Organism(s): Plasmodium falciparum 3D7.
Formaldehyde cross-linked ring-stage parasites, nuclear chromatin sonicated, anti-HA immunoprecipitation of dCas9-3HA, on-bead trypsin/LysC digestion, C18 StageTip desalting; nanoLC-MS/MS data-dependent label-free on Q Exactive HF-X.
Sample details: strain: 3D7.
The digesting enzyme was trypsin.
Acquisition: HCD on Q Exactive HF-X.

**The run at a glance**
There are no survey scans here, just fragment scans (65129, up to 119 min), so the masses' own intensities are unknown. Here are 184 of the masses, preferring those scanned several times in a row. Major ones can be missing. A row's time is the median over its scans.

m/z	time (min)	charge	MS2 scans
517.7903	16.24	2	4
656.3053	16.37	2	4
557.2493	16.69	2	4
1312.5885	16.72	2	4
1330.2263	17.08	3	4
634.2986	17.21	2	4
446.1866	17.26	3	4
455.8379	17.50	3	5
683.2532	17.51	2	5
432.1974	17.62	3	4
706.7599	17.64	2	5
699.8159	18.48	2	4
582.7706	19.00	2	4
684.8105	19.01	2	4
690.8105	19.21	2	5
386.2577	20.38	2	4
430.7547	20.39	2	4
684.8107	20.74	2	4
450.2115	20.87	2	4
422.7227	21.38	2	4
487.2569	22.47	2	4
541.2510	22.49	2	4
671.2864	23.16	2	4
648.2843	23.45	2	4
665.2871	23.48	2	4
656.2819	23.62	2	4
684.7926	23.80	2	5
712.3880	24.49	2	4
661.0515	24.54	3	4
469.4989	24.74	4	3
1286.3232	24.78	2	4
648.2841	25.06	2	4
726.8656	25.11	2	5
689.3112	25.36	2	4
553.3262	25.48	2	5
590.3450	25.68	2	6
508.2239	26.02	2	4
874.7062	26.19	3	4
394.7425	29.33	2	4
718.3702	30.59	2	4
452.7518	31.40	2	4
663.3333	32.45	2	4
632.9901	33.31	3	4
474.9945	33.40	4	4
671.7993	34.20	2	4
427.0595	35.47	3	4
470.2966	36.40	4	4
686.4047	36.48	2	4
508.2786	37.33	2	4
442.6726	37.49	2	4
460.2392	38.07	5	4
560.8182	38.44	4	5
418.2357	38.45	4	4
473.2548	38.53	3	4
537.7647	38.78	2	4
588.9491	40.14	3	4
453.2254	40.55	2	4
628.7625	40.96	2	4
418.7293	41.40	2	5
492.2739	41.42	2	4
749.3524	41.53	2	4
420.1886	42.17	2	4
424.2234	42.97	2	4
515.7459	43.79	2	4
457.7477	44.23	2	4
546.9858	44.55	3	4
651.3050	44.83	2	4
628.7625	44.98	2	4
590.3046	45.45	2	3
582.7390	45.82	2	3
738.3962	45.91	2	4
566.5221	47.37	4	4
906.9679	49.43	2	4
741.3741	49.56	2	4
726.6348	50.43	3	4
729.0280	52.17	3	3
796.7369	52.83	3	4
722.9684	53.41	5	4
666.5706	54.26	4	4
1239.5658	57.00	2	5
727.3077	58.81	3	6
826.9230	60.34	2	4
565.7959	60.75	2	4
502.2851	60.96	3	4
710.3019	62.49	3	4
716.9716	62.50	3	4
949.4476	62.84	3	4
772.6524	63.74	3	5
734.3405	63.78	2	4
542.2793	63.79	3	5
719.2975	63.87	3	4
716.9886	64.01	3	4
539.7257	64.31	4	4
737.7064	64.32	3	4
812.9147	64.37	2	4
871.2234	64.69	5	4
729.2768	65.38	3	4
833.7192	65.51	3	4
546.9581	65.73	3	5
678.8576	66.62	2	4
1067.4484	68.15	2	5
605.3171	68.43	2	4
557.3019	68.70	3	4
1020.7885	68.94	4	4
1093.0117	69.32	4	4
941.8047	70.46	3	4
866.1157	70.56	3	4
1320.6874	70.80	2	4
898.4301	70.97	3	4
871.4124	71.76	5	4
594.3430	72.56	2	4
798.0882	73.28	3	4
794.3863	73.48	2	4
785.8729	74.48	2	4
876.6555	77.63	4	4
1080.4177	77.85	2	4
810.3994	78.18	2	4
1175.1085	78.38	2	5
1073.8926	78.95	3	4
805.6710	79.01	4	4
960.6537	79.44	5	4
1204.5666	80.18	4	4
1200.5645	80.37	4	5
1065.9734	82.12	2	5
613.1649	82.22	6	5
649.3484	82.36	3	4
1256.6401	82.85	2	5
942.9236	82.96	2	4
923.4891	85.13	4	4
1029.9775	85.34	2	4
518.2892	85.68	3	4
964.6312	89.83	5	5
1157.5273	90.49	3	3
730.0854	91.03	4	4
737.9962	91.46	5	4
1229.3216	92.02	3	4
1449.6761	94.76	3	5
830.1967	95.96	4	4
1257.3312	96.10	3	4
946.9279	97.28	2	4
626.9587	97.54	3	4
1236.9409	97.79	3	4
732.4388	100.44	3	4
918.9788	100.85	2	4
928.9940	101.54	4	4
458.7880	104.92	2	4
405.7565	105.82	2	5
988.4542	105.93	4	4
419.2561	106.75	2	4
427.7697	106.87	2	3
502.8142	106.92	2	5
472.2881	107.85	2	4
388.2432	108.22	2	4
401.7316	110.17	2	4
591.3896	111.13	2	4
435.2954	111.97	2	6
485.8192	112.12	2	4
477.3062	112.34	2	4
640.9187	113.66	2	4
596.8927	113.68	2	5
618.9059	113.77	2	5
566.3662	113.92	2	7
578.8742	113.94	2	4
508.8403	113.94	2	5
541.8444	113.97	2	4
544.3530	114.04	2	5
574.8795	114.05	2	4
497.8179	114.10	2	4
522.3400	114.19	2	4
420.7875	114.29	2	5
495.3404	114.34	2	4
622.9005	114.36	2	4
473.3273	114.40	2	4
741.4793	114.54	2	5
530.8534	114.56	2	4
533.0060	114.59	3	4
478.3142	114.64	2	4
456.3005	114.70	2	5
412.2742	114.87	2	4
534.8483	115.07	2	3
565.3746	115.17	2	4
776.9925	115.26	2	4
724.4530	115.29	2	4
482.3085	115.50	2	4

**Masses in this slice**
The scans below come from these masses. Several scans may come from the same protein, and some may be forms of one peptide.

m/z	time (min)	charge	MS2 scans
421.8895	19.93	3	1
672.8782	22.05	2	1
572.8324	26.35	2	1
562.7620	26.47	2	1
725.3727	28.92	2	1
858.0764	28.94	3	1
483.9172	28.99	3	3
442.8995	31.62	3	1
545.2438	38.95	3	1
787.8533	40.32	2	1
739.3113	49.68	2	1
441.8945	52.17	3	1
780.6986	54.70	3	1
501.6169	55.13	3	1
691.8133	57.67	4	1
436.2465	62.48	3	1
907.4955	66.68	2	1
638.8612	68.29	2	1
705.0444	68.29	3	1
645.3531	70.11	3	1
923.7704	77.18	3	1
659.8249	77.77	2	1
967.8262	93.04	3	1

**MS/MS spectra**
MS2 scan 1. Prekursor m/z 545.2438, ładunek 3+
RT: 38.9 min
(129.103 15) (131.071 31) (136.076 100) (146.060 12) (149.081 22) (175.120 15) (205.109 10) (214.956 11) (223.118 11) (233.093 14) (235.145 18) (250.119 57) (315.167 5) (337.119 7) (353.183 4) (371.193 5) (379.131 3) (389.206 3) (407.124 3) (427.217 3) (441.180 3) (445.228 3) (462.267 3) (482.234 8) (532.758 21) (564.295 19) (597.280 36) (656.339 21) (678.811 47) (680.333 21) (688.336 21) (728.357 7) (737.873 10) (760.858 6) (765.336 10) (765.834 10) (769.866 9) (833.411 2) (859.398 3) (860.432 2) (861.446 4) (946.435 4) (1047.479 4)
Peptide call: NYYETSMWNNRR (90%)
Peak labels:
(129.103 15)(?) (131.071 31)(?) (136.076 100)(imm. Y) (146.060 12)(?) (149.081 22)(?) (175.120 15)(y(1)) (205.109 10)(?) (214.956 11)(?) (223.118 11)(?) (233.093 14)(?) (235.145 18)(?) (250.119 57)(a(2)) (315.167 5)(?) (337.119 7)(?) (353.183 4)(?) (371.193 5)(?) (379.131 3)(?) (389.206 3)(?) (407.124 3)(?) (427.217 3)(?) (441.180 3)(b(3)) (445.228 3)(?) (462.267 3)(?) (482.234 8)(y(7)++) (532.758 21)(y(8)++) (564.295 19)(?) (597.280 36)(y(9)++) (656.339 21)(?) (678.811 47)(y(10)++) (680.333 21)(?) (688.336 21)(?) (728.357 7)(y(5)-NH3) (737.873 10)(?) (760.858 6)(?) (765.336 10)(?) (765.834 10)(?) (769.866 9)(?) (833.411 2)(?) (859.398 3)(y(6)-NH3) (860.432 2)(?) (861.446 4)(?) (946.435 4)(y(7)-NH3) (1047.479 4)(y(8)-NH3)

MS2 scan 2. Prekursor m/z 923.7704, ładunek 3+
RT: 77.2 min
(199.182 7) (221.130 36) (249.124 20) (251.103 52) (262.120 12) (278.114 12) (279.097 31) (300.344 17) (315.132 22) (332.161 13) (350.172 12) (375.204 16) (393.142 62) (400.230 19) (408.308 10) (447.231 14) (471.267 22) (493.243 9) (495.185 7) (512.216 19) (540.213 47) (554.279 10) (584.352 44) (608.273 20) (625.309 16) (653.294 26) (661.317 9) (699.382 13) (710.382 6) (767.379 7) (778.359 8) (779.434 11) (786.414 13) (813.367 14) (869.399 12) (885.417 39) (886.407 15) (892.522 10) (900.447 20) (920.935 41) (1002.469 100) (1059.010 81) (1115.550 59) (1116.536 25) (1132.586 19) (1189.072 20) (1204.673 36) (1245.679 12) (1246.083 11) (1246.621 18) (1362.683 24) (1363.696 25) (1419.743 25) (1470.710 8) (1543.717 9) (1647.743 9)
Peptide call: DYNFLIYAGSRENYYNSDIAGPAR (99%)
Peak labels:
(199.182 7)(?) (221.130 36)(?) (249.124 20)(?) (251.103 52)(a(2)) (262.120 12)(int(NF)) (278.114 12)(int(YN)) (279.097 31)(b(2)) (300.344 17)(?) (315.132 22)(?) (332.161 13)(?) (350.172 12)(?) (375.204 16)(int(NFL)) (393.142 62)(b(3)) (400.230 19)(y(4)) (408.308 10)(?) (447.231 14)(?) (471.267 22)(y(5)) (493.243 9)(?) (495.185 7)(?) (512.216 19)(a(4)) (540.213 47)(b(4)) (554.279 10)(?) (584.352 44)(y(6)) (608.273 20)(?) (625.309 16)(?) (653.294 26)(b(5)) (661.317 9)(?) (699.382 13)(y(7)) (710.382 6)(?) (767.379 7)(?) (778.359 8)(?) (779.434 11)(?) (786.414 13)(y(8)) (813.367 14)(?) (869.399 12)(?) (885.417 39)(y(16)++) (886.407 15)(?) (892.522 10)(?) (900.447 20)(y(9)) (920.935 41)(y(17)++) (1002.469 100)(y(18)++) (1059.010 81)(y(19)++) (1115.550 59)(y(20)++) (1116.536 25)(?) (1132.586 19)(?) (1189.072 20)(y(21)++) (1204.673 36)(?) (1245.679 12)(?) (1246.083 11)(?) (1246.621 18)(?) (1362.683 24)(?) (1363.696 25)(?) (1419.743 25)(?) (1470.710 8)(?) (1543.717 9)(b(13)) (1647.743 9)(?)

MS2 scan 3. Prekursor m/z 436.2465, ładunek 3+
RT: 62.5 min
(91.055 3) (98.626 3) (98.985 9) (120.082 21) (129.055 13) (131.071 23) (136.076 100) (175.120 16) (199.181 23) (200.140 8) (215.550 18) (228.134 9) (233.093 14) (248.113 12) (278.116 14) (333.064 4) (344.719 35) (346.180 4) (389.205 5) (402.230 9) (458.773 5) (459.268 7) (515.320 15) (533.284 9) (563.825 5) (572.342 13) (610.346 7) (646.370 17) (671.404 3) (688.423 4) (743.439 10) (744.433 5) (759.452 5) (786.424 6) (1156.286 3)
Peptide call: YNLIDFPLRR (99%)
Peak labels:
(91.055 3)(?) (98.626 3)(?) (98.985 9)(?) (120.082 21)(imm. F) (129.055 13)(?) (131.071 23)(?) (136.076 100)(imm. Y) (175.120 16)(y(1)) (199.181 23)(?) (200.140 8)(int(NL-CO)) (215.550 18)(?) (228.134 9)(int(NL)) (233.093 14)(?) (248.113 12)(?) (278.116 14)(b(2)) (333.064 4)(?) (344.719 35)(y(5)++) (346.180 4)(?) (389.205 5)(?) (402.230 9)(y(6)++) (458.773 5)(y(7)++) (459.268 7)(?) (515.320 15)(y(8)++) (533.284 9)(?) (563.825 5)(y(9)-NH3++) (572.342 13)(y(9)++) (610.346 7)(?) (646.370 17)(?) (671.404 3)(y(5)-NH3) (688.423 4)(y(5)) (743.439 10)(?) (744.433 5)(?) (759.452 5)(?) (786.424 6)(y(6)-NH3) (1156.286 3)(?)

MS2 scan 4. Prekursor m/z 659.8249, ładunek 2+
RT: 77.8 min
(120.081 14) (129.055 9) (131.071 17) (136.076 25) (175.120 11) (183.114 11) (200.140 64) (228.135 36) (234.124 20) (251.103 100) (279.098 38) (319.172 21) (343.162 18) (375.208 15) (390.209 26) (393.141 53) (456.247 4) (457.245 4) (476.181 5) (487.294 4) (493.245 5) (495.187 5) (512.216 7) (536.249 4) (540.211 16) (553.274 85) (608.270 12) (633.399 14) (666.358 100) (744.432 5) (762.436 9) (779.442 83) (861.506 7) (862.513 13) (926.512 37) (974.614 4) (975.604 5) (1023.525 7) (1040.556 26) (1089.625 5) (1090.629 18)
Compared with scan 2, this peptide measures about 1450.65 Da lighter. Shared peaks include that scan's b(2), b(3) and b(4).
Peptide call: DYNFLIYAGSR (99%)
Peak labels:
(120.081 14)(imm. F) (129.055 9)(?) (131.071 17)(?) (136.076 25)(imm. Y) (175.120 11)(y(1)) (183.114 11)(?) (200.140 64)(?) (228.135 36)(?) (234.124 20)(?) (251.103 100)(a(2)) (279.098 38)(b(2)) (319.172 21)(y(3)) (343.162 18)(?) (375.208 15)(?) (390.209 26)(y(4)) (393.141 53)(b(3)) (456.247 4)(?) (457.245 4)(?) (476.181 5)(?) (487.294 4)(?) (493.245 5)(?) (495.187 5)(?) (512.216 7)(a(4)) (536.249 4)(y(5)-NH3) (540.211 16)(b(4)) (553.274 85)(y(5)) (608.270 12)(?) (633.399 14)(?) (666.358 100)(y(6)) (744.432 5)(?) (762.436 9)(?) (779.442 83)(y(7)) (861.506 7)(?) (862.513 13)(?) (926.512 37)(y(8)) (974.614 4)(?) (975.604 5)(?) (1023.525 7)(y(9)-NH3) (1040.556 26)(y(9)) (1089.625 5)(?) (1090.629 18)(?)
Likely interfering peptide: NLDLVEPYILK/2 at m/z 658.88, with 228.135 = b(2), 343.162 = b(3), 456.247 = b(4), 633.399 = y(5), 762.436 = y(6), 861.506 = y(7), 1089.625 = y(9)

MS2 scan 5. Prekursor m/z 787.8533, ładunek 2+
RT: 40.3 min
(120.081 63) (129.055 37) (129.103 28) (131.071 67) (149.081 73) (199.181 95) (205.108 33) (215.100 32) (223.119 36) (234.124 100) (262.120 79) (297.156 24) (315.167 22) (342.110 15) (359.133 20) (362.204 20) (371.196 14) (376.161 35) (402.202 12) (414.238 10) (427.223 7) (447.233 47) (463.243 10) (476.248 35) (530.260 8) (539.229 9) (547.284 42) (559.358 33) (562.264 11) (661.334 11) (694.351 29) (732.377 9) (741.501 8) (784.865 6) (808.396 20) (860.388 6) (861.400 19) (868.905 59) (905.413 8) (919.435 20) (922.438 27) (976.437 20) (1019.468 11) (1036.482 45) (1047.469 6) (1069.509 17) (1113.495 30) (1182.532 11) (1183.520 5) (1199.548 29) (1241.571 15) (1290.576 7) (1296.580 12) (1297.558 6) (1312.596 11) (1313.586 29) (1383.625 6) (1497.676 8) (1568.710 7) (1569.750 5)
Peptide call: NFNYNNNFANNTK (99%)
Peak labels:
(120.081 63)(imm. F) (129.055 37)(?) (129.103 28)(y(1)-H2O) (131.071 67)(?) (149.081 73)(?) (199.181 95)(?) (205.108 33)(?) (215.100 32)(?) (223.119 36)(?) (234.124 100)(a(2)) (262.120 79)(b(2)) (297.156 24)(?) (315.167 22)(?) (342.110 15)(?) (359.133 20)(b(3)-NH3) (362.204 20)(y(3)) (371.196 14)(?) (376.161 35)(b(3)) (402.202 12)(?) (414.238 10)(?) (427.223 7)(?) (447.233 47)(?) (463.243 10)(?) (476.248 35)(y(4)) (530.260 8)(y(5)-NH3) (539.229 9)(b(4)) (547.284 42)(y(5)) (559.358 33)(?) (562.264 11)(?) (661.334 11)(?) (694.351 29)(y(6)) (732.377 9)(?) (741.501 8)(?) (784.865 6)(?) (808.396 20)(y(7)) (860.388 6)(?) (861.400 19)(?) (868.905 59)(?) (905.413 8)(y(8)-NH3) (919.435 20)(?) (922.438 27)(y(8)) (976.437 20)(?) (1019.468 11)(?) (1036.482 45)(y(9)) (1047.469 6)(?) (1069.509 17)(?) (1113.495 30)(?) (1182.532 11)(y(10)-NH3) (1183.520 5)(?) (1199.548 29)(y(10)) (1241.571 15)(?) (1290.576 7)(?) (1296.580 12)(?) (1297.558 6)(?) (1312.596 11)(?) (1313.586 29)(y(11)) (1383.625 6)(?) (1497.676 8)(?) (1568.710 7)(?) (1569.750 5)(?)

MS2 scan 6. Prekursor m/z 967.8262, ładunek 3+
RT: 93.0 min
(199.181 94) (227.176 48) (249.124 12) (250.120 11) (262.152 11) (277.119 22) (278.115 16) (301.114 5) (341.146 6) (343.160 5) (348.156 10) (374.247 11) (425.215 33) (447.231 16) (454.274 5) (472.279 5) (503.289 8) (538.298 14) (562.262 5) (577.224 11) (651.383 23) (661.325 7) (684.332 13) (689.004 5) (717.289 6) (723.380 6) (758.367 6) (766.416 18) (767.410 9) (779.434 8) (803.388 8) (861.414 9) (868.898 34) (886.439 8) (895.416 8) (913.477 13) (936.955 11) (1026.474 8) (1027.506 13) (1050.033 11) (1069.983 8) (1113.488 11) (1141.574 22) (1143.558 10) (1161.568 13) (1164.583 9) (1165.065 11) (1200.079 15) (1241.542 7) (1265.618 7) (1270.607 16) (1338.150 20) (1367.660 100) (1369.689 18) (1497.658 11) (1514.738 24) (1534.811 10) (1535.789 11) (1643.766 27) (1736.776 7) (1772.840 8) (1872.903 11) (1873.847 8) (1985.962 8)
Peptide call: IIFEANDILTKEFPENNFDLIYSR (99%)
Peak labels:
(199.181 94)(a(2)) (227.176 48)(b(2)) (249.124 12)(int(FE-CO)) (250.120 11)(?) (262.152 11)(y(2)) (277.119 22)(int(FE)) (278.115 16)(?) (301.114 5)(int(AND)) (341.146 6)(int(PEN)) (343.160 5)(int(NDI)) (348.156 10)(int(FEA)) (374.247 11)(b(3)) (425.215 33)(y(3)) (447.231 16)(?) (454.274 5)(?) (472.279 5)(int(LTKE)) (503.289 8)(b(4)) (538.298 14)(y(4)) (562.262 5)(?) (577.224 11)(?) (651.383 23)(y(5)) (661.325 7)(?) (684.332 13)(y(11)++) (689.004 5)(?) (717.289 6)(?) (723.380 6)(?) (758.367 6)(?) (766.416 18)(y(6)) (767.410 9)(?) (779.434 8)(?) (803.388 8)(b(7)) (861.414 9)(?) (868.898 34)(?) (886.439 8)(y(14)++) (895.416 8)(?) (913.477 13)(y(7)) (936.955 11)(y(15)++) (1026.474 8)(?) (1027.506 13)(y(8)) (1050.033 11)(y(17)++) (1069.983 8)(?) (1113.488 11)(?) (1141.574 22)(y(9)) (1143.558 10)(?) (1161.568 13)(?) (1164.583 9)(y(19)++) (1165.065 11)(?) (1200.079 15)(y(20)++) (1241.542 7)(?) (1265.618 7)(?) (1270.607 16)(y(10)) (1338.150 20)(y(22)++) (1367.660 100)(y(11)) (1369.689 18)(?) (1497.658 11)(?) (1514.738 24)(y(12)) (1534.811 10)(b(13)) (1535.789 11)(?) (1643.766 27)(y(13)) (1736.776 7)(?) (1772.840 8)(?) (1872.903 11)(y(15)) (1873.847 8)(?) (1985.962 8)(y(16))

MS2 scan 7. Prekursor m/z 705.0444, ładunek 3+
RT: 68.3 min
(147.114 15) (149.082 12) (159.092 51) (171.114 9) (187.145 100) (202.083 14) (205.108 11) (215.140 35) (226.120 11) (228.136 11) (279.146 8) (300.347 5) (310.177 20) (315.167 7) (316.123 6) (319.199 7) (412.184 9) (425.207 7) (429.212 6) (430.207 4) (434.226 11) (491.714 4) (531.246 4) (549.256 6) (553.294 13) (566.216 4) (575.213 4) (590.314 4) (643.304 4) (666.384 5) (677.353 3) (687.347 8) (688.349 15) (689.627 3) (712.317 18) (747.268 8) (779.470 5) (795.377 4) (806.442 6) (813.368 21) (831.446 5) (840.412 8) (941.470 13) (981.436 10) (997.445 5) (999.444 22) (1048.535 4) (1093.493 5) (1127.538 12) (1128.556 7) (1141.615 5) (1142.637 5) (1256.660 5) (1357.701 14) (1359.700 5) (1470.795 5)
Peptide call: TIINSNITDTNFLIKDYK (99%)
Peak labels:
(147.114 15)(y(1)) (149.082 12)(?) (159.092 51)(?) (171.114 9)(?) (187.145 100)(a(2)) (202.083 14)(?) (205.108 11)(?) (215.140 35)(b(2)) (226.120 11)(?) (228.136 11)(?) (279.146 8)(?) (300.347 5)(?) (310.177 20)(y(2)) (315.167 7)(int(INS)) (316.123 6)(int(NSN)) (319.199 7)(?) (412.184 9)(?) (425.207 7)(y(3)) (429.212 6)(int(INSN)) (430.207 4)(?) (434.226 11)(?) (491.714 4)(?) (531.246 4)(?) (549.256 6)(?) (553.294 13)(y(4)) (566.216 4)(?) (575.213 4)(?) (590.314 4)(?) (643.304 4)(?) (666.384 5)(y(5)) (677.353 3)(?) (687.347 8)(?) (688.349 15)(?) (689.627 3)(?) (712.317 18)(?) (747.268 8)(?) (779.470 5)(y(6)) (795.377 4)(?) (806.442 6)(?) (813.368 21)(?) (831.446 5)(?) (840.412 8)(?) (941.470 13)(y(16)-NH3++) (981.436 10)(?) (997.445 5)(?) (999.444 22)(?) (1048.535 4)(?) (1093.493 5)(?) (1127.538 12)(?) (1128.556 7)(?) (1141.615 5)(y(9)) (1142.637 5)(?) (1256.660 5)(y(10)) (1357.701 14)(y(11)) (1359.700 5)(?) (1470.795 5)(y(12))

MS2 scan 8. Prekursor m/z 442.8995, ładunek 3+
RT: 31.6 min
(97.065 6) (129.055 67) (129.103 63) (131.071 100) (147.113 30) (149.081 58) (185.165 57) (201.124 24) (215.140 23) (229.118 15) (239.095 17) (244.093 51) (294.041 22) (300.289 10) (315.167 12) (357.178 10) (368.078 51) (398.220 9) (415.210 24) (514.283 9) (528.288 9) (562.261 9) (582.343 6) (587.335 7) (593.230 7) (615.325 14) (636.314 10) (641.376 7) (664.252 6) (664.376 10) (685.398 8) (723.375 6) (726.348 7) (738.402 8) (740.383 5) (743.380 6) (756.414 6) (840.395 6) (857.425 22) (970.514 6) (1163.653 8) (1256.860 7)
Peptide call: IDQINQTVHMK (99%)
Peak labels:
(97.065 6)(?) (129.055 67)(?) (129.103 63)(y(1)-H2O) (131.071 100)(?) (147.113 30)(y(1)) (149.081 58)(?) (185.165 57)(?) (201.124 24)(a(2)) (215.140 23)(?) (229.118 15)(b(2)) (239.095 17)(?) (244.093 51)(?) (294.041 22)(?) (300.289 10)(?) (315.167 12)(?) (357.178 10)(b(3)) (368.078 51)(?) (398.220 9)(?) (415.210 24)(y(3)) (514.283 9)(y(4)) (528.288 9)(?) (562.261 9)(?) (582.343 6)(?) (587.335 7)(?) (593.230 7)(?) (615.325 14)(y(5)) (636.314 10)(?) (641.376 7)(?) (664.252 6)(?) (664.376 10)(?) (685.398 8)(?) (723.375 6)(?) (726.348 7)(y(6)-NH3) (738.402 8)(?) (740.383 5)(?) (743.380 6)(y(6)) (756.414 6)(?) (840.395 6)(y(7)-NH3) (857.425 22)(y(7)) (970.514 6)(y(8)) (1163.653 8)(?) (1256.860 7)(?)

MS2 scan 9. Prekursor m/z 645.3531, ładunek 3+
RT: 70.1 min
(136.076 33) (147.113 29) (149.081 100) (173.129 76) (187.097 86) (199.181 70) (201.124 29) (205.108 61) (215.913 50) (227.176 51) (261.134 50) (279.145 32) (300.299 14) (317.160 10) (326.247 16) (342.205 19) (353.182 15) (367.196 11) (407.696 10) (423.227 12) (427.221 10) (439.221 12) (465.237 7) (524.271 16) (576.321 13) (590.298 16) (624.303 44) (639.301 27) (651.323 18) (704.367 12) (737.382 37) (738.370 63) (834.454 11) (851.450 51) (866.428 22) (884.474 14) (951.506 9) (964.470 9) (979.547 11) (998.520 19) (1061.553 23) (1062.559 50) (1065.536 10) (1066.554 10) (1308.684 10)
Peptide call: SIPSIKLEDTIIGQYEK (99%)
Peak labels:
(136.076 33)(imm. Y) (147.113 29)(y(1)) (149.081 100)(?) (173.129 76)(a(2)) (187.097 86)(?) (199.181 70)(?) (201.124 29)(b(2)) (205.108 61)(?) (215.913 50)(?) (227.176 51)(?) (261.134 50)(?) (279.145 32)(?) (300.299 14)(?) (317.160 10)(?) (326.247 16)(?) (342.205 19)(?) (353.182 15)(?) (367.196 11)(b(4)-H2O) (407.696 10)(?) (423.227 12)(?) (427.221 10)(?) (439.221 12)(y(3)) (465.237 7)(?) (524.271 16)(?) (576.321 13)(?) (590.298 16)(?) (624.303 44)(y(5)) (639.301 27)(?) (651.323 18)(?) (704.367 12)(?) (737.382 37)(y(6)) (738.370 63)(?) (834.454 11)(?) (851.450 51)(?) (866.428 22)(?) (884.474 14)(?) (951.506 9)(y(8)) (964.470 9)(?) (979.547 11)(?) (998.520 19)(?) (1061.553 23)(?) (1062.559 50)(?) (1065.536 10)(?) (1066.554 10)(y(9)) (1308.684 10)(y(11))

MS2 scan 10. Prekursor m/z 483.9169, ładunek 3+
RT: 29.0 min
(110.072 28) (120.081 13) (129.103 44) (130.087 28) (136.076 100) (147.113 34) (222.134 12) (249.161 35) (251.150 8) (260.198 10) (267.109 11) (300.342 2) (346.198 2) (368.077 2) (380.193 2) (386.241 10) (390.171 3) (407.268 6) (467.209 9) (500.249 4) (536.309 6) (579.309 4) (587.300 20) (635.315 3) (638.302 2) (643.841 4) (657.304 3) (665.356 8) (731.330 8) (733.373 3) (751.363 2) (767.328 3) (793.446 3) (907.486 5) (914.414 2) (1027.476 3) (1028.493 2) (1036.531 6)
Peptide call: YLHENKEEFLK (99%)
Peak labels:
(110.072 28)(imm. H) (120.081 13)(imm. F) (129.103 44)(y(1)-H2O) (130.087 28)(y(1)-NH3) (136.076 100)(imm. Y) (147.113 34)(y(1)) (222.134 12)(?) (249.161 35)(a(2)) (251.150 8)(int(LH)) (260.198 10)(y(2)) (267.109 11)(int(HE)) (300.342 2)(?) (346.198 2)(?) (368.077 2)(?) (380.193 2)(int(LHE)) (386.241 10)(?) (390.171 3)(?) (407.268 6)(y(3)) (467.209 9)(?) (500.249 4)(?) (536.309 6)(y(4)) (579.309 4)(?) (587.300 20)(y(9)++) (635.315 3)(?) (638.302 2)(?) (643.841 4)(y(10)++) (657.304 3)(b(5)) (665.356 8)(y(5)) (731.330 8)(?) (733.373 3)(?) (751.363 2)(?) (767.328 3)(?) (793.446 3)(y(6)) (907.486 5)(y(7)) (914.414 2)(?) (1027.476 3)(?) (1028.493 2)(?) (1036.531 6)(y(8))

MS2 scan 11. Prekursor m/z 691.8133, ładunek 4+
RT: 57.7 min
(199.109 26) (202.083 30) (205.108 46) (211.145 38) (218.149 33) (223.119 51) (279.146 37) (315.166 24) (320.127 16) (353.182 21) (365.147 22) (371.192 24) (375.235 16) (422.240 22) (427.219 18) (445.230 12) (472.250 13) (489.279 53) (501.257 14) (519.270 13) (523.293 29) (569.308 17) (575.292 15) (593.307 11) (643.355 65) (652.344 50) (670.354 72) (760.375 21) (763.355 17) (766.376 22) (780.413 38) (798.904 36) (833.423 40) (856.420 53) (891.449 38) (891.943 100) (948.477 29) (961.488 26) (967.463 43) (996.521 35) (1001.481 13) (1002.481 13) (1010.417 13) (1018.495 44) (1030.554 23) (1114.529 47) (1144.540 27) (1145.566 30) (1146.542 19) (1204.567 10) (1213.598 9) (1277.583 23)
Peptide call: NSYIDYDKMDNKYFSNNYNSLR (90%)
Peak labels:
(199.109 26)(?) (202.083 30)(b(2)) (205.108 46)(?) (211.145 38)(?) (218.149 33)(?) (223.119 51)(?) (279.146 37)(?) (315.166 24)(int(NSL)) (320.127 16)(?) (353.182 21)(?) (365.147 22)(b(3)) (371.192 24)(?) (375.235 16)(y(3)) (422.240 22)(?) (427.219 18)(?) (445.230 12)(?) (472.250 13)(y(4)-NH3) (489.279 53)(y(4)) (501.257 14)(?) (519.270 13)(?) (523.293 29)(?) (569.308 17)(?) (575.292 15)(?) (593.307 11)(?) (643.355 65)(?) (652.344 50)(y(5)) (670.354 72)(?) (760.375 21)(y(12)++) (763.355 17)(?) (766.376 22)(y(6)) (780.413 38)(?) (798.904 36)(?) (833.423 40)(?) (856.420 53)(?) (891.449 38)(?) (891.943 100)(?) (948.477 29)(?) (961.488 26)(?) (967.463 43)(y(8)) (996.521 35)(?) (1001.481 13)(?) (1002.481 13)(?) (1010.417 13)(?) (1018.495 44)(?) (1030.554 23)(?) (1114.529 47)(y(9)) (1144.540 27)(?) (1145.566 30)(?) (1146.542 19)(?) (1204.567 10)(?) (1213.598 9)(?) (1277.583 23)(y(10))

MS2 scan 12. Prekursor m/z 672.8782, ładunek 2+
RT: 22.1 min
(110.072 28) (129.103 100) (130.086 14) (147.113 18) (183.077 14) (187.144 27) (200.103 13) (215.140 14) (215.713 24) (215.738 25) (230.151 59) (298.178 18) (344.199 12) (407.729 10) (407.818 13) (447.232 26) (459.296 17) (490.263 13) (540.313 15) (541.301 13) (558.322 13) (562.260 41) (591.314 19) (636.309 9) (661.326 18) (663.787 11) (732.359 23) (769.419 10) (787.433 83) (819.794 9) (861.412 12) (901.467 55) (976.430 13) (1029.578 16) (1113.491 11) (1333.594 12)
Peptide call: LTTKNPVTNQTK (99%)
Peak labels:
(110.072 28)(?) (129.103 100)(y(1)-H2O) (130.086 14)(y(1)-NH3) (147.113 18)(y(1)) (183.077 14)(?) (187.144 27)(a(2)) (200.103 13)(?) (215.140 14)(b(2)) (215.713 24)(?) (215.738 25)(?) (230.151 59)(y(2)-H2O) (298.178 18)(b(3)-H2O) (344.199 12)(?) (407.729 10)(?) (407.818 13)(?) (447.232 26)(?) (459.296 17)(?) (490.263 13)(y(4)) (540.313 15)(b(5)-H2O) (541.301 13)(b(5)-NH3) (558.322 13)(b(5)) (562.260 41)(?) (591.314 19)(y(5)) (636.309 9)(?) (661.326 18)(?) (663.787 11)(?) (732.359 23)(?) (769.419 10)(y(7)-H2O) (787.433 83)(y(7)) (819.794 9)(?) (861.412 12)(?) (901.467 55)(y(8)) (976.430 13)(?) (1029.578 16)(y(9)) (1113.491 11)(?) (1333.594 12)(?)

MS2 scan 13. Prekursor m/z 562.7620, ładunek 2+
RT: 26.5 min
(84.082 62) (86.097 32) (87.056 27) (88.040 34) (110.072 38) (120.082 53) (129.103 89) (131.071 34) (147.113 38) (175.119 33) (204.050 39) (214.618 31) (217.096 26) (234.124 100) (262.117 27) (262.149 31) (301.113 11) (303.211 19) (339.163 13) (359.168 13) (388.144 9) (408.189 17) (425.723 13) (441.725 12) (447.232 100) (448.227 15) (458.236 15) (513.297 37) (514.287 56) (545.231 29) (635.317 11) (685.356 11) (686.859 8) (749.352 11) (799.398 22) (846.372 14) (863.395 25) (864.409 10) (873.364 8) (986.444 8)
Peptide call: NFNNLNNM(ox)K (99%)
Peak labels:
(84.082 62)(imm. K-NH3) (86.097 32)(imm. L/I) (87.056 27)(a(1)) (88.040 34)(?) (110.072 38)(?) (120.082 53)(imm. F) (129.103 89)(y(1)-H2O) (131.071 34)(?) (147.113 38)(y(1)) (175.119 33)(?) (204.050 39)(?) (214.618 31)(?) (217.096 26)(?) (234.124 100)(a(2)) (262.117 27)(b(2)) (262.149 31)(?) (301.113 11)(?) (303.211 19)(?) (339.163 13)(?) (359.168 13)(?) (388.144 9)(?) (408.189 17)(y(3)) (425.723 13)(?) (441.725 12)(?) (447.232 100)(?) (448.227 15)(?) (458.236 15)(y(4)-CH4SO) (513.297 37)(?) (514.287 56)(?) (545.231 29)(?) (635.317 11)(y(5)) (685.356 11)(y(6)-CH4SO) (686.859 8)(?) (749.352 11)(y(6)) (799.398 22)(y(7)-CH4SO) (846.372 14)(y(7)-NH3) (863.395 25)(y(7)) (864.409 10)(?) (873.364 8)(?) (986.444 8)(?)

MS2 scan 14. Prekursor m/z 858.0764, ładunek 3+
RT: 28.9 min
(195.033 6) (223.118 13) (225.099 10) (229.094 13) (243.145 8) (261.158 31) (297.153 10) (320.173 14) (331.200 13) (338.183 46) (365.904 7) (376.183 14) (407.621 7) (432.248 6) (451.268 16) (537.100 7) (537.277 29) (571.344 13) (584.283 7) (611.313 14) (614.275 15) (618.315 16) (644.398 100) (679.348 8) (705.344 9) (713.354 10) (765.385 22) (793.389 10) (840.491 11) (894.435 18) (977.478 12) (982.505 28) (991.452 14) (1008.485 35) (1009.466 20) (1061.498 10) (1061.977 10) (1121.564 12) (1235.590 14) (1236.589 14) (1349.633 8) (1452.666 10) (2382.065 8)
Peptide call: LSHLNNNTTNNNNINEFNKDNK (99%)
Peak labels:
(195.033 6)(?) (223.118 13)(?) (225.099 10)(int(SH)) (229.094 13)(int(NN)) (243.145 8)(y(2)-H2O) (261.158 31)(y(2)) (297.153 10)(?) (320.173 14)(b(3)-H2O) (331.200 13)(?) (338.183 46)(b(3)) (365.904 7)(?) (376.183 14)(y(3)) (407.621 7)(?) (432.248 6)(?) (451.268 16)(b(4)) (537.100 7)(?) (537.277 29)(?) (571.344 13)(?) (584.283 7)(?) (611.313 14)(?) (614.275 15)(?) (618.315 16)(y(5)) (644.398 100)(?) (679.348 8)(b(6)) (705.344 9)(?) (713.354 10)(?) (765.385 22)(y(6)) (793.389 10)(b(7)) (840.491 11)(?) (894.435 18)(b(8)) (977.478 12)(b(9)-H2O) (982.505 28)(?) (991.452 14)(y(8)-NH3) (1008.485 35)(y(8)) (1009.466 20)(?) (1061.498 10)(y(18)++) (1061.977 10)(?) (1121.564 12)(y(9)) (1235.590 14)(y(10)) (1236.589 14)(y(10) M+1) (1349.633 8)(y(11)) (1452.666 10)(?) (2382.065 8)(?)

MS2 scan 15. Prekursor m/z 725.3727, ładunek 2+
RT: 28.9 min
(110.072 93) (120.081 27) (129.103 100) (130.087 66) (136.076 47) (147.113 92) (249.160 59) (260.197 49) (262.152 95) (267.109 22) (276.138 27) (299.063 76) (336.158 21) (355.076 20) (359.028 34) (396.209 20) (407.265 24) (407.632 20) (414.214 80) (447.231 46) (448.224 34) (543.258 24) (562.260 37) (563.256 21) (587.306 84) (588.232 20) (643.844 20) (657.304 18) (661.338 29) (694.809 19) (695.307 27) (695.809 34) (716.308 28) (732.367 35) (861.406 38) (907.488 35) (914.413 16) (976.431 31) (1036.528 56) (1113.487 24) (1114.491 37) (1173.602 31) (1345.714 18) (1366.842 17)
The same neutral mass as scan 10, in a different charge state and at about the same time. The peaks in common include scan 10's b(5), y(1), y(2), y(3), y(7), y(8), y(9)++ and y(10)++.
Peptide call: YLHENKEEFLK (99%)
Peak labels:
(110.072 93)(imm. H) (120.081 27)(imm. F) (129.103 100)(y(1)-H2O) (130.087 66)(y(1)-NH3) (136.076 47)(imm. Y) (147.113 92)(y(1)) (249.160 59)(a(2)) (260.197 49)(y(2)) (262.152 95)(?) (267.109 22)(int(HE)) (276.138 27)(?) (299.063 76)(?) (336.158 21)(?) (355.076 20)(?) (359.028 34)(?) (396.209 20)(b(3)-H2O) (407.265 24)(y(3)) (407.632 20)(?) (414.214 80)(b(3)) (447.231 46)(?) (448.224 34)(?) (543.258 24)(b(4)) (562.260 37)(?) (563.256 21)(?) (587.306 84)(y(9)++) (588.232 20)(?) (643.844 20)(y(10)++) (657.304 18)(b(5)) (661.338 29)(?) (694.809 19)(?) (695.307 27)(?) (695.809 34)(?) (716.308 28)(?) (732.367 35)(?) (861.406 38)(?) (907.488 35)(y(7)) (914.413 16)(?) (976.431 31)(?) (1036.528 56)(y(8)) (1113.487 24)(?) (1114.491 37)(?) (1173.602 31)(y(9)) (1345.714 18)(?) (1366.842 17)(?)

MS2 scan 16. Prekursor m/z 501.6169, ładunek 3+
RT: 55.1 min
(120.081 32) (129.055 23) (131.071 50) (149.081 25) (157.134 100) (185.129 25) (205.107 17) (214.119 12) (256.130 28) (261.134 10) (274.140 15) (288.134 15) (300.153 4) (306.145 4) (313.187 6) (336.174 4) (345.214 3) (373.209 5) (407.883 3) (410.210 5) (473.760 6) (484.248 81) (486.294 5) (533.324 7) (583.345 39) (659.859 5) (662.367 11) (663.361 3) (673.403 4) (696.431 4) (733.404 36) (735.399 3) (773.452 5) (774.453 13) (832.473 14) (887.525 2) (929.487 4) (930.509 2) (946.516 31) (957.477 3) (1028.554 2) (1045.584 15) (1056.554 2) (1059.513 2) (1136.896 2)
Peptide call: AISSVVNVAEMVKR (99%)
Peak labels:
(120.081 32)(?) (129.055 23)(?) (131.071 50)(?) (149.081 25)(?) (157.134 100)(a(2)) (185.129 25)(b(2)) (205.107 17)(?) (214.119 12)(?) (256.130 28)(int(SSV-H2O)) (261.134 10)(?) (274.140 15)(int(SSV)) (288.134 15)(?) (300.153 4)(int(VAE)) (306.145 4)(?) (313.187 6)(int(VVN)) (336.174 4)(?) (345.214 3)(?) (373.209 5)(int(SSVV)) (407.883 3)(?) (410.210 5)(?) (473.760 6)(y(8)++) (484.248 81)(?) (486.294 5)(?) (533.324 7)(y(4)) (583.345 39)(?) (659.859 5)(y(12)++) (662.367 11)(y(5)) (663.361 3)(?) (673.403 4)(?) (696.431 4)(?) (733.404 36)(y(6)) (735.399 3)(?) (773.452 5)(?) (774.453 13)(?) (832.473 14)(y(7)) (887.525 2)(?) (929.487 4)(y(8)-NH3) (930.509 2)(?) (946.516 31)(y(8)) (957.477 3)(?) (1028.554 2)(y(9)-NH3) (1045.584 15)(y(9)) (1056.554 2)(?) (1059.513 2)(?) (1136.896 2)(?)

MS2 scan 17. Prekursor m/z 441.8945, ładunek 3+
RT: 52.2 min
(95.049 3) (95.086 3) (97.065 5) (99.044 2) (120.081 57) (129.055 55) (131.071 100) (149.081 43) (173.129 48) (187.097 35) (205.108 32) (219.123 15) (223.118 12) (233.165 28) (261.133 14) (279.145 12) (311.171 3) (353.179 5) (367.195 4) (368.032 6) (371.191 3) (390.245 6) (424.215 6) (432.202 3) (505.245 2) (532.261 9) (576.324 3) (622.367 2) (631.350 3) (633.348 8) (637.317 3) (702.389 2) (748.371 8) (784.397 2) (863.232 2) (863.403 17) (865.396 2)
Peptide call: FISLDDGWSRK (99%)
Peak labels:
(95.049 3)(?) (95.086 3)(?) (97.065 5)(?) (99.044 2)(?) (120.081 57)(imm. F) (129.055 55)(?) (131.071 100)(?) (149.081 43)(?) (173.129 48)(?) (187.097 35)(?) (205.108 32)(?) (219.123 15)(?) (223.118 12)(?) (233.165 28)(a(2)) (261.133 14)(?) (279.145 12)(?) (311.171 3)(?) (353.179 5)(?) (367.195 4)(?) (368.032 6)(?) (371.191 3)(?) (390.245 6)(y(3)) (424.215 6)(?) (432.202 3)(y(7)++) (505.245 2)(?) (532.261 9)(y(9)++) (576.324 3)(y(4)) (622.367 2)(?) (631.350 3)(?) (633.348 8)(y(5)) (637.317 3)(?) (702.389 2)(?) (748.371 8)(y(6)) (784.397 2)(?) (863.232 2)(?) (863.403 17)(y(7)) (865.396 2)(?)

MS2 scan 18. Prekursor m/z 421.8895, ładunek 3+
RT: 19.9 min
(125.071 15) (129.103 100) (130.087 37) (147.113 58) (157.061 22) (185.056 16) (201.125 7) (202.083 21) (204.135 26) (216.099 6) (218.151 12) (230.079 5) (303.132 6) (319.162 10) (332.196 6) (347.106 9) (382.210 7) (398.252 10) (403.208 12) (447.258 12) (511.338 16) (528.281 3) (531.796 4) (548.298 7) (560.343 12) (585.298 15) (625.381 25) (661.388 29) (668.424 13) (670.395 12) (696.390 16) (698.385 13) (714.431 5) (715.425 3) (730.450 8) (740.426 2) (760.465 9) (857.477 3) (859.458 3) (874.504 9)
Peptide call: SNSTNVTLKDGK (99%)
Peak labels:
(125.071 15)(?) (129.103 100)(y(1)-H2O) (130.087 37)(y(1)-NH3) (147.113 58)(y(1)) (157.061 22)(?) (185.056 16)(b(2)-NH3) (201.125 7)(int(VT)) (202.083 21)(b(2)) (204.135 26)(y(2)) (216.099 6)(int(TN)) (218.151 12)(?) (230.079 5)(?) (303.132 6)(int(NST)) (319.162 10)(y(3)) (332.196 6)(?) (347.106 9)(?) (382.210 7)(?) (398.252 10)(?) (403.208 12)(?) (447.258 12)(y(4)) (511.338 16)(?) (528.281 3)(?) (531.796 4)(y(10)++) (548.298 7)(?) (560.343 12)(y(5)) (585.298 15)(?) (625.381 25)(?) (661.388 29)(y(6)) (668.424 13)(?) (670.395 12)(?) (696.390 16)(?) (698.385 13)(?) (714.431 5)(?) (715.425 3)(?) (730.450 8)(?) (740.426 2)(?) (760.465 9)(y(7)) (857.477 3)(y(8)-NH3) (859.458 3)(?) (874.504 9)(y(8))

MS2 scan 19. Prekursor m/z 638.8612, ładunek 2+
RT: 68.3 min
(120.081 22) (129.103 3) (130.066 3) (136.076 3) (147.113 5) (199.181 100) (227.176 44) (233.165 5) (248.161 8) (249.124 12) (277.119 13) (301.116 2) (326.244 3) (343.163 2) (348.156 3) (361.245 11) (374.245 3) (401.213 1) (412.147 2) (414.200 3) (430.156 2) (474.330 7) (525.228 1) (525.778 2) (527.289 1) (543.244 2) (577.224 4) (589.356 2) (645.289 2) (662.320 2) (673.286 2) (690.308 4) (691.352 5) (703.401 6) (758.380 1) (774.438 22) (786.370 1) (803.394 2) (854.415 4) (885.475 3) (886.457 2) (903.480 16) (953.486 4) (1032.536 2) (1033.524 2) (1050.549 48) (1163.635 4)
Relative to scan 6, the neutral mass is about 1624.75 Da lighter. Shared peaks include scan 6's b(2), b(3) and b(7). Moved by the same mass, divided by the ion's charge: that scan's y(15) to 248.161 (y(2) here), y(22)++ to 525.778 (y(9)++ here).
Peptide call: IIFEANDILTK (99%)
Peak labels:
(120.081 22)(imm. F) (129.103 3)(y(1)-H2O) (130.066 3)(?) (136.076 3)(?) (147.113 5)(y(1)) (199.181 100)(a(2)) (227.176 44)(b(2)) (233.165 5)(?) (248.161 8)(y(2)) (249.124 12)(int(FE-CO)) (277.119 13)(int(FE)) (301.116 2)(int(AND)) (326.244 3)(?) (343.163 2)(int(NDI)) (348.156 3)(int(FEA)) (361.245 11)(y(3)) (374.245 3)(b(3)) (401.213 1)(?) (412.147 2)(?) (414.200 3)(int(ANDI)) (430.156 2)(int(EAND)) (474.330 7)(y(4)) (525.228 1)(?) (525.778 2)(y(9)++) (527.289 1)(?) (543.244 2)(?) (577.224 4)(?) (589.356 2)(y(5)) (645.289 2)(?) (662.320 2)(?) (673.286 2)(?) (690.308 4)(?) (691.352 5)(?) (703.401 6)(y(6)) (758.380 1)(?) (774.438 22)(y(7)) (786.370 1)(b(7)-NH3) (803.394 2)(b(7)) (854.415 4)(?) (885.475 3)(y(8)-H2O) (886.457 2)(y(8)-NH3) (903.480 16)(y(8)) (953.486 4)(?) (1032.536 2)(y(9)-H2O) (1033.524 2)(y(9)-NH3) (1050.549 48)(y(9)) (1163.635 4)(y(10))

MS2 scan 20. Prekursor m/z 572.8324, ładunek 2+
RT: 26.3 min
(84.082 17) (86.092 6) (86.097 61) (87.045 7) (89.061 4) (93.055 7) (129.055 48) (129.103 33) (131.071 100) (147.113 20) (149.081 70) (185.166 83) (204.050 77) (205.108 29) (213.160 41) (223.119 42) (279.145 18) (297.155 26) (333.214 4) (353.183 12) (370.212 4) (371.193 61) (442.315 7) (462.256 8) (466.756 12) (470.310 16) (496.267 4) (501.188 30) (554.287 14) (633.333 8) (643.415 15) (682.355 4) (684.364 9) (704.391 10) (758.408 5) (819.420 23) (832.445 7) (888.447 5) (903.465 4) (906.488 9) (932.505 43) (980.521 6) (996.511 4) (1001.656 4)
Peptide call: VIIDNKESVK (99%)
Peak labels:
(84.082 17)(imm. K-NH3) (86.092 6)(?) (86.097 61)(imm. L/I) (87.045 7)(?) (89.061 4)(?) (93.055 7)(?) (129.055 48)(?) (129.103 33)(y(1)-H2O) (131.071 100)(?) (147.113 20)(y(1)) (149.081 70)(?) (185.166 83)(a(2)) (204.050 77)(?) (205.108 29)(?) (213.160 41)(b(2)) (223.119 42)(?) (279.145 18)(?) (297.155 26)(?) (333.214 4)(y(3)) (353.183 12)(?) (370.212 4)(?) (371.193 61)(?) (442.315 7)(?) (462.256 8)(y(4)) (466.756 12)(y(8)++) (470.310 16)(?) (496.267 4)(?) (501.188 30)(?) (554.287 14)(?) (633.333 8)(?) (643.415 15)(?) (682.355 4)(?) (684.364 9)(?) (704.391 10)(y(6)) (758.408 5)(?) (819.420 23)(y(7)) (832.445 7)(?) (888.447 5)(?) (903.465 4)(?) (906.488 9)(?) (932.505 43)(y(8)) (980.521 6)(?) (996.511 4)(?) (1001.656 4)(?)

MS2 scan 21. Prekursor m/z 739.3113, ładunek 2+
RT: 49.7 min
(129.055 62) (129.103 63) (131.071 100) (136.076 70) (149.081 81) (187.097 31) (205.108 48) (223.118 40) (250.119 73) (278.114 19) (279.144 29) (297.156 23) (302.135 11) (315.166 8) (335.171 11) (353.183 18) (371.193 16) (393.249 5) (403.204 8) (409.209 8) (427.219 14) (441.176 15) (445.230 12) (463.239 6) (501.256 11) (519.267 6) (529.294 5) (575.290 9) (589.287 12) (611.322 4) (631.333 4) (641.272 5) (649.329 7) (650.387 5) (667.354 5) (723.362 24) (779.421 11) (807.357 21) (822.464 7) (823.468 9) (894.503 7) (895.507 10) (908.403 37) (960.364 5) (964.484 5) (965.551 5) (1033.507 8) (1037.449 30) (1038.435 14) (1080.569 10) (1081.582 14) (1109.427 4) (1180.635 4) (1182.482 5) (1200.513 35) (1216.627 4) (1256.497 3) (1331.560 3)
Peptide call: NYYETSMWNNR (99%)
Peak labels:
(129.055 62)(?) (129.103 63)(?) (131.071 100)(?) (136.076 70)(imm. Y) (149.081 81)(?) (187.097 31)(?) (205.108 48)(?) (223.118 40)(?) (250.119 73)(a(2)) (278.114 19)(b(2)) (279.144 29)(?) (297.156 23)(?) (302.135 11)(?) (315.166 8)(?) (335.171 11)(?) (353.183 18)(?) (371.193 16)(?) (393.249 5)(?) (403.204 8)(y(3)) (409.209 8)(?) (427.219 14)(?) (441.176 15)(b(3)) (445.230 12)(?) (463.239 6)(?) (501.256 11)(?) (519.267 6)(?) (529.294 5)(?) (575.290 9)(?) (589.287 12)(y(4)) (611.322 4)(?) (631.333 4)(?) (641.272 5)(?) (649.329 7)(?) (650.387 5)(?) (667.354 5)(?) (723.362 24)(?) (779.421 11)(?) (807.357 21)(y(6)) (822.464 7)(?) (823.468 9)(?) (894.503 7)(?) (895.507 10)(?) (908.403 37)(y(7)) (960.364 5)(?) (964.484 5)(?) (965.551 5)(?) (1033.507 8)(?) (1037.449 30)(y(8)) (1038.435 14)(?) (1080.569 10)(?) (1081.582 14)(?) (1109.427 4)(?) (1180.635 4)(?) (1182.482 5)(?) (1200.513 35)(y(9)) (1216.627 4)(?) (1256.497 3)(?) (1331.560 3)(?)

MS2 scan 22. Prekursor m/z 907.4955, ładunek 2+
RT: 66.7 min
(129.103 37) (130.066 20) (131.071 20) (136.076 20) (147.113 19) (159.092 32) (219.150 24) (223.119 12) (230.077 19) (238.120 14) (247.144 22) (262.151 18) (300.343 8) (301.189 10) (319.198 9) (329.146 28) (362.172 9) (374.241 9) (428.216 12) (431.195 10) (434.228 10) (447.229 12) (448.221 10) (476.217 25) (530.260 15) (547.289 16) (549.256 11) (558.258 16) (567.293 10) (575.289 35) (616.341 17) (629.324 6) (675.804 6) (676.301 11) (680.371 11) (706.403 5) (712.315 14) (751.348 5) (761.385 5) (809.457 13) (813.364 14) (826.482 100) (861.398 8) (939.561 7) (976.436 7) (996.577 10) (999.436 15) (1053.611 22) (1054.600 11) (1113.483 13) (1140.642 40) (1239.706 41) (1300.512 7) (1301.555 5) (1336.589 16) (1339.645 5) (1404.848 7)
Peptide call: FVDNVVSGGIPINQNIK (99%)
Peak labels:
(129.103 37)(y(1)-H2O) (130.066 20)(?) (131.071 20)(?) (136.076 20)(?) (147.113 19)(y(1)) (159.092 32)(?) (219.150 24)(a(2)) (223.119 12)(?) (230.077 19)(int(DN)) (238.120 14)(?) (247.144 22)(b(2)) (262.151 18)(?) (300.343 8)(?) (301.189 10)(?) (319.198 9)(?) (329.146 28)(int(VDN)) (362.172 9)(b(3)) (374.241 9)(y(3)) (428.216 12)(int(VDNV)) (431.195 10)(?) (434.228 10)(?) (447.229 12)(?) (448.221 10)(a(4)) (476.217 25)(b(4)) (530.260 15)(?) (547.289 16)(a(5)) (549.256 11)(?) (558.258 16)(b(5)-NH3) (567.293 10)(int(PINQN)) (575.289 35)(b(5)) (616.341 17)(y(5)) (629.324 6)(?) (675.804 6)(?) (676.301 11)(?) (680.371 11)(int(PINQNI)) (706.403 5)(?) (712.315 14)(?) (751.348 5)(?) (761.385 5)(b(7)) (809.457 13)(y(7)-NH3) (813.364 14)(?) (826.482 100)(y(7)) (861.398 8)(?) (939.561 7)(y(8)) (976.436 7)(?) (996.577 10)(y(9)) (999.436 15)(?) (1053.611 22)(y(10)) (1054.600 11)(?) (1113.483 13)(?) (1140.642 40)(y(11)) (1239.706 41)(y(12)) (1300.512 7)(?) (1301.555 5)(?) (1336.589 16)(?) (1339.645 5)(?) (1404.848 7)(?)

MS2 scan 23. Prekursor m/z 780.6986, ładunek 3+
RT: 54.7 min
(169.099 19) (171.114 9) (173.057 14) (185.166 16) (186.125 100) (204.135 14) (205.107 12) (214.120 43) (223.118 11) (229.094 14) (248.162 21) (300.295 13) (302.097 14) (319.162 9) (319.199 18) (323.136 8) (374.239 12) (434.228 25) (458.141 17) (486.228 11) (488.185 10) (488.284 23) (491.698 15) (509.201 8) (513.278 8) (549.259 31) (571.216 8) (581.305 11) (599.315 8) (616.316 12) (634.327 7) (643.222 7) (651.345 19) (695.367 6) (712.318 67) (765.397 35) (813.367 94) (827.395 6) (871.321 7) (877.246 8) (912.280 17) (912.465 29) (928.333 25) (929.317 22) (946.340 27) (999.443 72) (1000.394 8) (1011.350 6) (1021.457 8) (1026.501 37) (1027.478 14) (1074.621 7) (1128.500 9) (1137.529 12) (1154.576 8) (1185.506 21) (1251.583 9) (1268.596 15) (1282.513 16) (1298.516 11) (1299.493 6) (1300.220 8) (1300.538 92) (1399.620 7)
Peptide call: NVGNTINNNMNQNFNYNNIK (99%)
Peak labels:
(169.099 19)(?) (171.114 9)(?) (173.057 14)(?) (185.166 16)(?) (186.125 100)(a(2)) (204.135 14)(?) (205.107 12)(?) (214.120 43)(b(2)) (223.118 11)(?) (229.094 14)(?) (248.162 21)(?) (300.295 13)(?) (302.097 14)(?) (319.162 9)(?) (319.199 18)(?) (323.136 8)(?) (374.239 12)(y(3)) (434.228 25)(?) (458.141 17)(?) (486.228 11)(b(5)) (488.185 10)(?) (488.284 23)(y(4)) (491.698 15)(?) (509.201 8)(?) (513.278 8)(?) (549.259 31)(?) (571.216 8)(?) (581.305 11)(b(6)-H2O) (599.315 8)(b(6)) (616.316 12)(?) (634.327 7)(y(5)-NH3) (643.222 7)(?) (651.345 19)(y(5)) (695.367 6)(?) (712.318 67)(?) (765.397 35)(y(6)) (813.367 94)(?) (827.395 6)(b(8)) (871.321 7)(?) (877.246 8)(?) (912.280 17)(?) (912.465 29)(y(7)) (928.333 25)(?) (929.317 22)(?) (946.340 27)(?) (999.443 72)(?) (1000.394 8)(?) (1011.350 6)(?) (1021.457 8)(?) (1026.501 37)(y(8)) (1027.478 14)(?) (1074.621 7)(?) (1128.500 9)(?) (1137.529 12)(y(9)-NH3) (1154.576 8)(y(9)) (1185.506 21)(?) (1251.583 9)(y(10)-NH3) (1268.596 15)(y(10)) (1282.513 16)(?) (1298.516 11)(?) (1299.493 6)(?) (1300.220 8)(?) (1300.538 92)(?) (1399.620 7)(y(11))

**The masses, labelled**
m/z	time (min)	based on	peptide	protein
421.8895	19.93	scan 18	SNSTNVTLKDGK	60S ribosomal protein L28 (Q8IHU0)
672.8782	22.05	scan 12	LTTKNPVTNQTK	Eukaryotic peptide chain release factor subunit 1 (O96203)
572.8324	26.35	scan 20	VIIDNKESVK	Eukaryotic translation initiation factor 3 subunit M (Q8I1Q5)
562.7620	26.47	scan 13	NFNNLNNM(ox)K	MAL13P1.336
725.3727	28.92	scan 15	YLHENKEEFLK	PMT
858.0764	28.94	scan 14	LSHLNNNTTNNNNINEFNKDNK	RNA-binding protein, putative (Q8IIQ7)
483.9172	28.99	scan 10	YLHENKEEFLK	PMT
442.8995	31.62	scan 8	IDQINQTVHMK	Eukaryotic translation initiation factor 3 subunit M (Q8I1Q5)
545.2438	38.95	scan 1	NYYETSMWNNRR	ALBA2
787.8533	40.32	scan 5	NFNYNNNFANNTK	RNA-binding protein, putative (Q8IIQ7)
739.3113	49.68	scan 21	NYYETSMWNNR	ALBA2
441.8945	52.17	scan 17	FISLDDGWSRK	PMT
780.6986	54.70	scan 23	NVGNTINNNMNQNFNYNNIK	RNA-binding protein, putative (Q8IIQ7)
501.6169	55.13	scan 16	AISSVVNVAEMVKR	ALBA2
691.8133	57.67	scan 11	NSYIDYDKMDNKYFSNNYNSLR	RNA-binding protein, putative (Q8IIQ7)
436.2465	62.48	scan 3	YNLIDFPLRR	GAK
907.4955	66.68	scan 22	FVDNVVSGGIPINQNIK	DnaJ homolog subfamily C member 16 (Q8IIR6)
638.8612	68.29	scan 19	IIFEANDILTK	PMT
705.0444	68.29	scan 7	TIINSNITDTNFLIKDYK	Uncharacterized protein (Q8IJR2)
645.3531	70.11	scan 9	SIPSIKLEDTIIGQYEK	GluPho
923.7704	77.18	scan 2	DYNFLIYAGSRENYYNSDIAGPAR	Rhoptry-associated protein 2 (Q8I484)
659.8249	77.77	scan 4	DYNFLIYAGSR	Rhoptry-associated protein 2 (Q8I484)
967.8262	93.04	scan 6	IIFEANDILTKEFPENNFDLIYSR	PMT

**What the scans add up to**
- Scans 1, 16 and 21: 3 peptides of DNA/RNA-binding protein ALBA2 (ALBA2, Q8IDN4). These scans cover residues 48-61 and 195-206 of its 211 residues.
- Scans 2 and 4: 2 peptides of Rhoptry-associated protein 2 (PF3D7_0501600, Q8I484). These scans cover residues 218-241 of its 398 residues.
- Scans 5, 11, 14 and 23: 4 peptides of RNA-binding protein, putative (PF3D7_1110400, Q8IIQ7). These scans cover residues 331-350, 520-541, 563-575 and 1368-1389 of its 1483 residues.
- Scans 6, 10, 15, 17 and 19: 4 peptides of Phosphoethanolamine N-methyltransferase (PMT, Q8IDQ9). These scans cover residues 104-127, 220-230 and 237-247 of its 266 residues.
- Scans 8 and 20: 2 peptides of Eukaryotic translation initiation factor 3 subunit M (PF3D7_0418200, Q8I1Q5). These scans cover residues 88-97 and 381-391 of its 429 residues.